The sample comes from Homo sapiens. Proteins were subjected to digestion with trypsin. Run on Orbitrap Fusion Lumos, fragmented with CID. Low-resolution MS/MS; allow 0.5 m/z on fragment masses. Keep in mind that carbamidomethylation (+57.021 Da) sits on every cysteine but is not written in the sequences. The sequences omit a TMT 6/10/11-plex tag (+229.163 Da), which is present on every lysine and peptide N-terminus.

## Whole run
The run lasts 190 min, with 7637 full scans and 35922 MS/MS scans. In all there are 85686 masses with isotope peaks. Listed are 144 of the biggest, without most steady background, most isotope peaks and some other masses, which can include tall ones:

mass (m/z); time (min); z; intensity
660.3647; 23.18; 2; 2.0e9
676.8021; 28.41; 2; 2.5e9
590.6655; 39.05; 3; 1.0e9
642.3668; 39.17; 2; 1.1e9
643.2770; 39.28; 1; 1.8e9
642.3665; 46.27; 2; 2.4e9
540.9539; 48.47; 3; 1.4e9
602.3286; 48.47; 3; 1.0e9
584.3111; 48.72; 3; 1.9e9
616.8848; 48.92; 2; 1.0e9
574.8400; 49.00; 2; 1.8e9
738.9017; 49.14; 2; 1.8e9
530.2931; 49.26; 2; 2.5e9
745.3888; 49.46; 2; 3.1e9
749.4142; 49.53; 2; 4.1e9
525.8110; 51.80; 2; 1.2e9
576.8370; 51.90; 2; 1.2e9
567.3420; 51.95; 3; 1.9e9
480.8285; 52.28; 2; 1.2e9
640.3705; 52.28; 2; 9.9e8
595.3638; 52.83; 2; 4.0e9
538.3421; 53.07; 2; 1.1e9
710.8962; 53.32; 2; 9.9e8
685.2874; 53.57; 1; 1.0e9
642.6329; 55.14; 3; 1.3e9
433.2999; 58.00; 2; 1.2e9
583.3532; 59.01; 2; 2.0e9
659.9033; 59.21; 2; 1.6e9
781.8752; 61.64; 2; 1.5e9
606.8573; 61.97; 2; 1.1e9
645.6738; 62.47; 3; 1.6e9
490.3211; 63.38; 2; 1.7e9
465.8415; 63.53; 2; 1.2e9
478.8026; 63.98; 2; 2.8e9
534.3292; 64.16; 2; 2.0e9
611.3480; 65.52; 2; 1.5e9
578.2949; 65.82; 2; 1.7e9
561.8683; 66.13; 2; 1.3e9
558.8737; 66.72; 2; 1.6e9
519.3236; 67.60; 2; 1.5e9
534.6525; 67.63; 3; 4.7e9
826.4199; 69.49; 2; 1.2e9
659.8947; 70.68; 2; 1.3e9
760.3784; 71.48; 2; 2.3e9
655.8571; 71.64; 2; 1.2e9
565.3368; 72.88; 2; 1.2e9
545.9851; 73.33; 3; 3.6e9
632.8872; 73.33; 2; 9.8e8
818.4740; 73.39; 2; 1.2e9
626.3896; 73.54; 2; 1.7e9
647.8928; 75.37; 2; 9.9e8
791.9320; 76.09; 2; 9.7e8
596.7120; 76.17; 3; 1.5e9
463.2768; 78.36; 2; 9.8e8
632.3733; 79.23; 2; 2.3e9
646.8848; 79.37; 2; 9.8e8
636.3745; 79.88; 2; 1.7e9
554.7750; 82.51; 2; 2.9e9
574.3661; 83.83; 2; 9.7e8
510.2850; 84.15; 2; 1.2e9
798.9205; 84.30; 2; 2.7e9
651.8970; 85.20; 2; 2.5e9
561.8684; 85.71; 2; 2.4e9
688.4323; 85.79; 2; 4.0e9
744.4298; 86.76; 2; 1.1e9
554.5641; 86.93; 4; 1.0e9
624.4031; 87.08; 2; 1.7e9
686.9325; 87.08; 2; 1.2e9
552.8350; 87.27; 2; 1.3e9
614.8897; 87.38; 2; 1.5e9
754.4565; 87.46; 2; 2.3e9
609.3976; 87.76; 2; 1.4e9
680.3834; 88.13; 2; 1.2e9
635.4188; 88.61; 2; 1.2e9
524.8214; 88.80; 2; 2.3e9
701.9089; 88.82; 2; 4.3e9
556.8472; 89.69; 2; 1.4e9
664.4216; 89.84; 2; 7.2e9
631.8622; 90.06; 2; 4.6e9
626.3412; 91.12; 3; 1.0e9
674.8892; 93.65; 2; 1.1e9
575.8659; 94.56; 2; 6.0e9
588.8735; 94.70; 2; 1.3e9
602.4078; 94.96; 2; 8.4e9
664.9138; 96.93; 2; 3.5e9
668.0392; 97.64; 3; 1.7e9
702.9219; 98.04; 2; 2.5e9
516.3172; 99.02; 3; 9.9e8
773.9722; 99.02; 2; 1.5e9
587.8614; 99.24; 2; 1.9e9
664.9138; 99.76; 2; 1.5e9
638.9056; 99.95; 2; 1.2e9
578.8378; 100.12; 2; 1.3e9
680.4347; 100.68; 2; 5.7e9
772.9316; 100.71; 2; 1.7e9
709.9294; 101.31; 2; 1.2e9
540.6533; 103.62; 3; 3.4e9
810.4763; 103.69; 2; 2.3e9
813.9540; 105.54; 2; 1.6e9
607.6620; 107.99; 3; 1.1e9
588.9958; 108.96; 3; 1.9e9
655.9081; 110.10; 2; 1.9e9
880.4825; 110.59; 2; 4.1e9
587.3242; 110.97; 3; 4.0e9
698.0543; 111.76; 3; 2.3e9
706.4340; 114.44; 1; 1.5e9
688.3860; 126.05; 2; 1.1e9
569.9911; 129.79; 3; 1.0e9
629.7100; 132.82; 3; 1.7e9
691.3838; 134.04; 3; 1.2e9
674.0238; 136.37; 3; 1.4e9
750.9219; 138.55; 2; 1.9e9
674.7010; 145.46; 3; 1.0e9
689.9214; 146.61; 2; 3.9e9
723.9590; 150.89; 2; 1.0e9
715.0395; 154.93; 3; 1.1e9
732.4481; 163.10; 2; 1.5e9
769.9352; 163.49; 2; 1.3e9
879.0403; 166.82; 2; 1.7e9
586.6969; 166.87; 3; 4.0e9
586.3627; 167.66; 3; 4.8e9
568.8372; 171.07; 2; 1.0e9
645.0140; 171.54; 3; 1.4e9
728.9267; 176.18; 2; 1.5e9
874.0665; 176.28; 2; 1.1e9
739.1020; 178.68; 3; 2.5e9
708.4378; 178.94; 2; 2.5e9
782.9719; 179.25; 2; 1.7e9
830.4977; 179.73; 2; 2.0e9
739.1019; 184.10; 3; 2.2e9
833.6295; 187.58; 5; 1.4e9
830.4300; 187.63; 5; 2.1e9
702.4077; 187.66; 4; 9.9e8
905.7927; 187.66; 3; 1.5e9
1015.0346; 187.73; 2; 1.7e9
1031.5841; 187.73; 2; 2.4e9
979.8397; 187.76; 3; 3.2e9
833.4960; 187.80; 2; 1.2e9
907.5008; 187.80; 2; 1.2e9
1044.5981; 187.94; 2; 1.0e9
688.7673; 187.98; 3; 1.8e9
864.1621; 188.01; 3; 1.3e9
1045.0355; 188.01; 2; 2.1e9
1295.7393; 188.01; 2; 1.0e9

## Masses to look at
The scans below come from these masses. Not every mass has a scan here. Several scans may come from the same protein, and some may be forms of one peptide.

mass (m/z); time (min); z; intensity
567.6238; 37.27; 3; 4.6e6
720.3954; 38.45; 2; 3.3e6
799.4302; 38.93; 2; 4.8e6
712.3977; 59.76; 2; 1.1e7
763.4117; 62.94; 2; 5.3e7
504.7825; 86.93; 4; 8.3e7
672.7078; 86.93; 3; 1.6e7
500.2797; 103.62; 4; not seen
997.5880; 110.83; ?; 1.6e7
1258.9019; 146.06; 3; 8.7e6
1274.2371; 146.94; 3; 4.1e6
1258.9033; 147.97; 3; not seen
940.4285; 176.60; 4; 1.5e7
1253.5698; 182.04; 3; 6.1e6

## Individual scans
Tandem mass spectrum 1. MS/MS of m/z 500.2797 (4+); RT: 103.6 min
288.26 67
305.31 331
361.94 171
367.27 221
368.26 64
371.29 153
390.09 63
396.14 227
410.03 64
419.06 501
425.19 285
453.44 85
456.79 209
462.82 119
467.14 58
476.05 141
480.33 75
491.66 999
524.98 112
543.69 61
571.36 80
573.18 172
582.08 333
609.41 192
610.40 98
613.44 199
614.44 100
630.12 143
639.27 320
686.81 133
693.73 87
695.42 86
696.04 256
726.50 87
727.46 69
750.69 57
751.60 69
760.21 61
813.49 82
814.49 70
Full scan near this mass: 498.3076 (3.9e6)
Peptide matches: {"HLEINPDHSIIET[-18.0106]LR": "85%"}
Ions assigned:
288.26  y2 +LR
371.29  y3 +T[-18.0106]
613.44  y5 +IE
726.50  y6 +I
813.49  y7 +S
476.05  y8 2+ +H
582.08  y10 2+ +PD
639.27  y11 2+ +N
695.42  y12 2+ +I
760.21  y13 2+ +E
367.27  b1 +H
480.33  b2 +L
609.41  b3 +E
305.31  b3 2+
361.94  b4 2+ +I
419.06  b5 2+ +N
524.98  b7 2+ +PD
425.19  b9 3+ +HS
693.73  b10 2+ +I
571.36  b13 3+ +IET[-18.0106]
368.26  b1 isotope
610.40  b3 isotope
614.44  y5 isotope

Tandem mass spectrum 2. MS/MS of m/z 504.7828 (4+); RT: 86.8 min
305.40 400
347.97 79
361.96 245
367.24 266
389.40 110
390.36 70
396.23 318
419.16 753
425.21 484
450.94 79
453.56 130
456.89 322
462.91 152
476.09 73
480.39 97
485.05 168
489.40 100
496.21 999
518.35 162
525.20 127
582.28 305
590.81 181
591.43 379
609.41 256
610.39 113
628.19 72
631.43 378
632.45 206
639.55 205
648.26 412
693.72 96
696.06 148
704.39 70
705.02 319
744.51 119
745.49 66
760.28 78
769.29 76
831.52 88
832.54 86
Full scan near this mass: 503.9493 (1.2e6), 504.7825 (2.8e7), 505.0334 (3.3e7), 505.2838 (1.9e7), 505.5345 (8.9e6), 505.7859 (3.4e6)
Compared with scan 1, this peptide measures about 18.01 Da heavier. Recurring here: that scan's b1, b2, b3, b3 2+, b7 2+, b9 3+ and b10 2+. Shifted by that mass, divided by the ion's charge: that scan's y3 to 389.40, y5 to 631.43, y6 to 744.51, y7 to 831.52, y8 2+ to 485.05.
Peptide matches: {"HLEINPDHSIIETLR": "99%"}
Ions assigned:
389.40  y3 +TLR
518.35  y4 +E
631.43  y5 +I
744.51  y6 +I
831.52  y7 +S
485.05  y8 2+ +H
590.81  y10 2+ +PD
648.26  y11 2+ +N
769.29  y13 2+ +EI
367.24  b1 +H
480.39  b2 +L
609.41  b3 +E
305.40  b3 2+
525.20  b7 2+
396.23  b8 3+ +H
425.21  b9 3+ +S
693.72  b10 2+ +I
462.91  b10 3+
361.96  b4 2+ or y9 3+
610.39  b3 isotope
632.45  y5 isotope
745.49  y6 isotope

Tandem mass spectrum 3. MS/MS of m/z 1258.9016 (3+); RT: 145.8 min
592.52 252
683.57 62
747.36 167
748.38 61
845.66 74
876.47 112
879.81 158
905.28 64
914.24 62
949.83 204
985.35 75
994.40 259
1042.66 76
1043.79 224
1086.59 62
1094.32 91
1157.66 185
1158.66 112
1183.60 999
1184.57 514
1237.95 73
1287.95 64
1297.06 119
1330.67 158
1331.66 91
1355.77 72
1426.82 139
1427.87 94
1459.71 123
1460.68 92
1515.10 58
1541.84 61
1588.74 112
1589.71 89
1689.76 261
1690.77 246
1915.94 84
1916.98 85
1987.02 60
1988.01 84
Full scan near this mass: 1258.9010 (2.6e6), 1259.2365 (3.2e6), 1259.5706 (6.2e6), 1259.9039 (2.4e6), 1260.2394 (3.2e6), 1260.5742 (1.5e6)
Peptide matches: {"LGLGIDEDDPTADDTSAAVTEEM[+15.9949]PPLEGDDD[-18.0106]TSR": "10%", "LGLGIDEDDPTADDTSAAVTEEM[+15.9949]PPLEGD[-18.0106]DDTSR": "10%", "LGLGIDEDDPTADDTSAAVTEEM[+15.9949]PPLEGDD[-18.0106]DTSR": "10%", "LGLGIDEDDPTADDTSAAVTEEM[+15.9949]PPLEGDDDT[-18.0106]SR": "5%"}
Ions assigned, assuming the first:
747.36  y7
876.47  y8 +E
1086.59  y10 +PL
1183.60  y11 +P
592.52  y11 2+
1330.67  y12 +M[+15.9949]
1459.71  y13 +E
1588.74  y14 +E
1689.76  y15 +T
845.66  y15 2+
683.57  b5
1042.66  b8 +DED
1157.66  b9 +D
1355.77  b11 +PT
1426.82  b12 +A
1541.84  b13 +D
1915.94  b17
1987.02  b18 +A
994.40  b18 2+
1043.79  b19 2+ +V
1094.32  b20 2+ +T
1297.06  b23 2+ +EEM[+15.9949]
1515.10  b27 2+
949.83  b17-H2O 2+
1287.95  b23-H2O 2+
748.38  y7 isotope
1184.57  y11 isotope
1331.66  y12 isotope
1427.87  b12 isotope
1460.68  y13 isotope
1589.71  y14 isotope
1690.77  y15 isotope
1916.98  b17 isotope
1988.01  b18 isotope

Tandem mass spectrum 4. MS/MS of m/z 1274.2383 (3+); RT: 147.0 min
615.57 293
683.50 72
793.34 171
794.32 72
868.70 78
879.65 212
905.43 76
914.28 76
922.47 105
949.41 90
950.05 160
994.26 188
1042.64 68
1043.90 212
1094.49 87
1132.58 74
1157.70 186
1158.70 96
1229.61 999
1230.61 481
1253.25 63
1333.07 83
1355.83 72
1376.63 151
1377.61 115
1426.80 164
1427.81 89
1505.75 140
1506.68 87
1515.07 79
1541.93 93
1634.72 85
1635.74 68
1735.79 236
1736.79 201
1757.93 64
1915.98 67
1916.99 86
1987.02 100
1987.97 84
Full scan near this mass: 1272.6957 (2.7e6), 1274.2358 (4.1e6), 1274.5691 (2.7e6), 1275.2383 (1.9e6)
Peptide matches: {"LGLGIDEDDPTADDTSAAVTEEM[+15.9949]PPLEGDDDTS[+27.9949]R": "45%", "LGLGIDEDDPTADDTSAAVTEEM[+15.9949]PPLEGDDDT[+27.9949]SR": "40%"}
Ions assigned, assuming the first:
793.34  y7
922.47  y8 +E
1132.58  y10 +PL
1229.61  y11 +P
615.57  y11 2+
1376.63  y12 +M[+15.9949]
1505.75  y13 +E
1634.72  y14 +E
1735.79  y15 +T
868.70  y15 2+
683.50  b5
1042.64  b8 +DED
1157.70  b9 +D
1355.83  b11 +PT
1426.80  b12 +A
1541.93  b13 +D
1757.93  b15 +DT
879.65  b15 2+
1915.98  b17 +SA
1987.02  b18 +A
994.26  b18 2+
1043.90  b19 2+ +V
1094.49  b20 2+ +T
1515.07  b27 2+
905.43  y8-NH3
794.32  y7 isotope
1230.61  y11 isotope
1377.61  y12 isotope
1427.81  b12 isotope
1506.68  y13 isotope
1635.74  y14 isotope
1736.79  y15 isotope
1916.99  b17 isotope
1987.97  b18 isotope

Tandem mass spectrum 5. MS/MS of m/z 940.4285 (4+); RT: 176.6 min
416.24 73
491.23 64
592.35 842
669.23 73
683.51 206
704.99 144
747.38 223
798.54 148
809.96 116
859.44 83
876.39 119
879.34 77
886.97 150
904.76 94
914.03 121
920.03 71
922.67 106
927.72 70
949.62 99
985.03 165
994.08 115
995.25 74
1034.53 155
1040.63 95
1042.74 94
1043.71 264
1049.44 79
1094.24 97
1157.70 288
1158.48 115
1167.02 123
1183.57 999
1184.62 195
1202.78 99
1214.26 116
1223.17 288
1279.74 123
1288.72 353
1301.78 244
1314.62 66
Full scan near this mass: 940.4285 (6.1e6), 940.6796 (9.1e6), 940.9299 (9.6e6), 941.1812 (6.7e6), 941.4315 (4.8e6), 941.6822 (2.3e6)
Peptide matches: {"LGLGIDEDDPTADDTSAAVTEEMPPLEGDDD[-18.0106]TSR": "10%", "LGLGIDEDDPTADDTSAAVTEEMPPLEGD[-18.0106]DDTSR": "10%", "LGLGIDEDDPTADDTSAAVTEEMPPLEGDD[-18.0106]DTSR": "10%", "LGLGIDEDDPTADDTSAAVTEEMPPLEGDDDT[-18.0106]SR": "5%"}
Ions assigned, assuming the first:
747.38  y7
876.39  y8 +E
1183.57  y11 +PPL
592.35  y11 2+
1314.62  y12 +M
886.97  y16 2+
922.67  y17 2+ +A
1167.02  y22 2+
1202.78  y23 2+ +A
1301.78  y25 2+ +PT
683.51  b5
798.54  b6 +D
927.72  b7 +E
1042.74  b8 +D
1157.70  b9 +D
994.08  b18 2+
1043.71  b19 2+ +V
1094.24  b20 2+ +T
1223.17  b22 2+ +EE
1288.72  b23 2+ +M
985.03  b18-H2O 2+
1034.53  b19-H2O 2+
1214.26  b22-H2O 2+
1279.74  b23-H2O 2+
949.62  b17-H2O 2+ or y18-NH3 2+
1184.62  y11 isotope

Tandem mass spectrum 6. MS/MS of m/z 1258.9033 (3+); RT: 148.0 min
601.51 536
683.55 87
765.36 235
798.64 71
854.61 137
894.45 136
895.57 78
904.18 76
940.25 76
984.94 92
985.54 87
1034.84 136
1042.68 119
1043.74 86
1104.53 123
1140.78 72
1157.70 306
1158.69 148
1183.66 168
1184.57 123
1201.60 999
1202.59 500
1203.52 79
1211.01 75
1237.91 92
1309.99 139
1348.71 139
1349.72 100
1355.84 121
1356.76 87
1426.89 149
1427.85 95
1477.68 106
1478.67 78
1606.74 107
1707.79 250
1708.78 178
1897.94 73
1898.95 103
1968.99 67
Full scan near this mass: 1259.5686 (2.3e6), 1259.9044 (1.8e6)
Peptide matches: {"LGLGIDEDDPTAD[-18.0106]DTSAAVTEEM[+15.9949]PPLEGDDDTSR": "10%", "LGLGIDEDDPTADD[-18.0106]TSAAVTEEM[+15.9949]PPLEGDDDTSR": "10%", "LGLGIDEDDPTADDT[-18.0106]SAAVTEEM[+15.9949]PPLEGDDDTSR": "10%", "LGLGIDEDDPTADDTS[-18.0106]AAVTEEM[+15.9949]PPLEGDDDTSR": "5%"}
Ions assigned, assuming the first:
765.36  y7
894.45  y8 +E
1104.53  y10 +PL
1201.60  y11 +P
601.51  y11 2+
1348.71  y12 +M[+15.9949]
1477.68  y13 +E
1606.74  y14 +E
1707.79  y15 +T
854.61  y15 2+
904.18  y16 2+ +V
1211.01  y23 2+
1309.99  y25 2+ +PT
683.55  b5
798.64  b6 +D
1042.68  b8 +ED
1157.70  b9 +D
1355.84  b11 +PT
1426.89  b12 +A
1897.94  b17
1968.99  b18 +A
984.94  b18 2+
1034.84  b19 2+ +V
1183.66  y11-H2O
1140.78  b21-H2O 2+
895.57  y8 isotope
1043.74  b8 isotope
1158.69  b9 isotope
1202.59  y11 isotope
1349.72  y12 isotope
1356.76  b11 isotope
1427.85  b12 isotope
1478.67  y13 isotope
1708.78  y15 isotope
1898.95  b17 isotope

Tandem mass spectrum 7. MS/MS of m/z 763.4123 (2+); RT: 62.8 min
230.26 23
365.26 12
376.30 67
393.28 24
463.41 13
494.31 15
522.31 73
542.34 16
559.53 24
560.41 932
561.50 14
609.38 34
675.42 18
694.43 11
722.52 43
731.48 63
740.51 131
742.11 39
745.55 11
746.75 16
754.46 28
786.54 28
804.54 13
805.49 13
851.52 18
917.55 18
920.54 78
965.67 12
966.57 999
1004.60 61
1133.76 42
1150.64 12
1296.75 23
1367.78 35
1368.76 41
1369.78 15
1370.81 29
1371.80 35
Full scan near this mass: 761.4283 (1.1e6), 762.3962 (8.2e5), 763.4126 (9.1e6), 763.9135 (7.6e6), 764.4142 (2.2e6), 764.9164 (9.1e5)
Peptide matches: {"YESLT[+27.9949]DPSK": "90%"}
Ions assigned:
376.30  y1 +K
463.41  y2 +S
560.41  y3 +P
1004.60  y7
1133.76  y8 +E
393.28  b1 +Y
522.31  b2 +E
609.38  b3 +S
722.52  b4 +L
851.52  b5 +T[+27.9949]
966.57  b6 +D
1150.64  b8 +PS
786.54  y5-H2O
365.26  a1
494.31  a2
754.46  prec-H2O 2+
561.50  y3 isotope

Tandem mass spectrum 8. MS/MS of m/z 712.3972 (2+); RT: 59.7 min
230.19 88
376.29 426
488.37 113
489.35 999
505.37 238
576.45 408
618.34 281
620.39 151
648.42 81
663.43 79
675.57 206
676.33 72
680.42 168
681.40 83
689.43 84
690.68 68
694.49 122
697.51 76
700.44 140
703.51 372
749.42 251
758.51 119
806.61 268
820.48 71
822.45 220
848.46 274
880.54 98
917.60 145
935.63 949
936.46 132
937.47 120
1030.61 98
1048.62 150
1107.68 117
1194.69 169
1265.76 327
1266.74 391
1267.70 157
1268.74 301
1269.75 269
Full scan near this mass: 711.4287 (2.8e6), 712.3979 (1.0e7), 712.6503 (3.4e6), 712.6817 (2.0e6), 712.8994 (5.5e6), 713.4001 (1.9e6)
Peptide matches: {"SGDEMVSLK": "99%"}
Ions assigned:
376.29  y1 +K
576.45  y3 +SL
675.57  y4 +V
806.61  y5 +M
935.63  y6 +E
1107.68  y8 +GD
618.34  b4
749.42  b5 +M
848.46  b6 +V
1048.62  b8 +SL
1030.61  b8-H2O
820.48  a6
489.35  b3 or y2
917.60  y6-H2O or b7-H2O
703.51  prec-H2O 2+
936.46  y6 isotope

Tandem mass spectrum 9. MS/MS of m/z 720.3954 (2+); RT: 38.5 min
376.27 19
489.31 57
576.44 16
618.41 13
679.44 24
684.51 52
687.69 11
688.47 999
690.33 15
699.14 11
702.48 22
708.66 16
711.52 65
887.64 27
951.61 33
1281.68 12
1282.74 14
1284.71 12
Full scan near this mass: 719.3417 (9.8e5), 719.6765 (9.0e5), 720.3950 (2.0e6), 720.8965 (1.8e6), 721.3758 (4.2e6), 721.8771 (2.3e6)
Against scan 8, the neutral mass is about 16.00 Da heavier. The peaks in common include scan 8's b4, y1 and y3.
Peptide matches: {"SGDEM[+15.9949]VSLK": "90%"}
Ions assigned:
376.27  y1 +K
576.44  y3 +SL
618.41  b4
711.52  prec-H2O 2+

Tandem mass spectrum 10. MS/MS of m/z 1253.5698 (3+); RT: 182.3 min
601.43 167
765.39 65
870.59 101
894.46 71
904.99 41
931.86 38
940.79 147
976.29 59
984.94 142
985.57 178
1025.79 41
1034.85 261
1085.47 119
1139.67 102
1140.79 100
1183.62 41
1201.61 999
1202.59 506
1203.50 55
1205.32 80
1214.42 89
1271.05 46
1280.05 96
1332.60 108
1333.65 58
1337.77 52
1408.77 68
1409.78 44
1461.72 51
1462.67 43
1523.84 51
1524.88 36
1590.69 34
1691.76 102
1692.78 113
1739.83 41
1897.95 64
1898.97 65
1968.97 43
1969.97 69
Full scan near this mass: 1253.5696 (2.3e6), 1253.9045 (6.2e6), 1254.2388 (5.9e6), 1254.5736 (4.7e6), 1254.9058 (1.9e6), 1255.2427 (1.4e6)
Peptide matches: {"LGLGIDEDD[-18.0106]PTADDTSAAVTEEMPPLEGDDDTSR": "10%", "LGLGID[-18.0106]EDDPTADDTSAAVTEEMPPLEGDDDTSR": "10%", "LGLGIDED[-18.0106]DPTADDTSAAVTEEMPPLEGDDDTSR": "10%"}
Ions assigned, assuming the first:
765.39  y7
894.46  y8 +E
1201.61  y11 +PPL
601.43  y11 2+
1332.60  y12 +M
1461.72  y13 +E
1590.69  y14 +E
1691.76  y15 +T
1139.67  b9
1337.77  b11 +PT
1408.77  b12 +A
1523.84  b13 +D
1739.83  b15 +DT
870.59  b15 2+
1897.95  b17 +SA
1968.97  b18 +A
984.94  b18 2+
1034.85  b19 2+ +V
1085.47  b20 2+ +T
1214.42  b22 2+ +EE
1280.05  b23 2+ +M
1183.62  y11-H2O
940.79  b17-H2O 2+
1025.79  b19-H2O 2+
1205.32  b22-H2O 2+
1202.59  y11 isotope
1333.65  y12 isotope
1409.78  b12 isotope
1462.67  y13 isotope
1524.88  b13 isotope
1692.78  y15 isotope
1898.97  b17 isotope

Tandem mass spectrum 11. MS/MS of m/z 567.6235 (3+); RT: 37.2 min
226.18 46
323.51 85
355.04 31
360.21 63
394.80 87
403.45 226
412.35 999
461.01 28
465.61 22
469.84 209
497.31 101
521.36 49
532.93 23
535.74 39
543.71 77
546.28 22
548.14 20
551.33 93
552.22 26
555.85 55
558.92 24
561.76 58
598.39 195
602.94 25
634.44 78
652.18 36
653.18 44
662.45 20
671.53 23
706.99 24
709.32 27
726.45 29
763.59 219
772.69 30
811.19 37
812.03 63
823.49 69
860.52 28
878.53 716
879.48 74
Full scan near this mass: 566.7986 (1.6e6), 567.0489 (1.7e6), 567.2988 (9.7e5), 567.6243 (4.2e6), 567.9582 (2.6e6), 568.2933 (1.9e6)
Peptide matches: {"GFSLEDPQTHANR": "99%"}
Ions assigned:
360.21  y3 +ANR
497.31  y4 +H
598.39  y5 +T
726.45  y6 +Q
823.49  y7 +P
412.35  y7 2+
469.84  y8 2+ +D
521.36  b3 +GFS
763.59  b5 +LE
878.53  b6 +D
602.94  b9 2+ +PQT
671.53  b10 2+ +H
706.99  b11 2+ +A
403.45  y7-H2O 2+
860.52  b6-H2O
879.48  b6 isotope

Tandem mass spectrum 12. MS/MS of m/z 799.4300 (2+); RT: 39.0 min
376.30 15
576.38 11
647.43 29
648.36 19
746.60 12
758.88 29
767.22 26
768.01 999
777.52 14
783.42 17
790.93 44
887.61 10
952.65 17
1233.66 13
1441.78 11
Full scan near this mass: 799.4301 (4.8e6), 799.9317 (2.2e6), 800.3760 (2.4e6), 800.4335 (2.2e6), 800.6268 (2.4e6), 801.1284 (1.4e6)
Peptide matches: {"SASGDEM[+15.9949]VSLK": "80%"}
Ions assigned:
376.30  y1 +K
576.38  y3 +SL
647.43  b5

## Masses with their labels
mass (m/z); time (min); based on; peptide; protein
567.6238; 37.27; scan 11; GFSLEDPQTHANR; HSP90AA1
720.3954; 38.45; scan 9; SGDEM[+15.9949]VSLK; HSP90AA1
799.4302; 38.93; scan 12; SASGDEM[+15.9949]VSLK (uncertain); HSP90AA1, if the peptide is right
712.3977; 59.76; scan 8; SGDEMVSLK; HSP90AA1
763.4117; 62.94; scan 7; YESLT[+27.9949]DPSK; HSP90AA1 (or a close relative)
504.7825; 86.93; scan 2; HLEINPDHSIIETLR; HSP90AA1
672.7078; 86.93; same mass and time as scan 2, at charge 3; HLEINPDHSIIETLR; HSP90AA1
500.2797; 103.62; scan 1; HLEINPDHSIIET[-18.0106]LR; HSP90AA1
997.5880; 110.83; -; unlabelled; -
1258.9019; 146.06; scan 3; LGLGIDEDDPTADDTSAAVTEEM[+15.9949]PPLEGDDD[-18.0106]TSR (only a guess); HSP90AA1, if the peptide is right
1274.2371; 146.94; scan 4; LGLGIDEDDPTADDTSAAVTEEM[+15.9949]PPLEGDDDTS[+27.9949]R (site uncertain); HSP90AA1
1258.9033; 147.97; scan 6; LGLGIDEDDPTAD[-18.0106]DTSAAVTEEM[+15.9949]PPLEGDDDTSR (only a guess); HSP90AA1, if the peptide is right
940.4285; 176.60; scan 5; LGLGIDEDDPTADDTSAAVTEEMPPLEGDDD[-18.0106]TSR (only a guess); HSP90AA1, if the peptide is right
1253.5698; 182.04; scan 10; LGLGIDEDD[-18.0106]PTADDTSAAVTEEMPPLEGDDDTSR (only a guess); HSP90AA1, if the peptide is right

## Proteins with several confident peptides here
- Scans 1, 2, 4, 7, 8, 9 and 11: 5 peptides of Heat shock protein HSP 90-alpha (HSP90AA1, P07900). These scans cover residues 61-69, 470-478, 633-647, 675-687 and 694-727 of its 732 residues. 1 of the peptides could also come from a close relative. Scans 3, 5, 6, 10 and 12 may belong here too.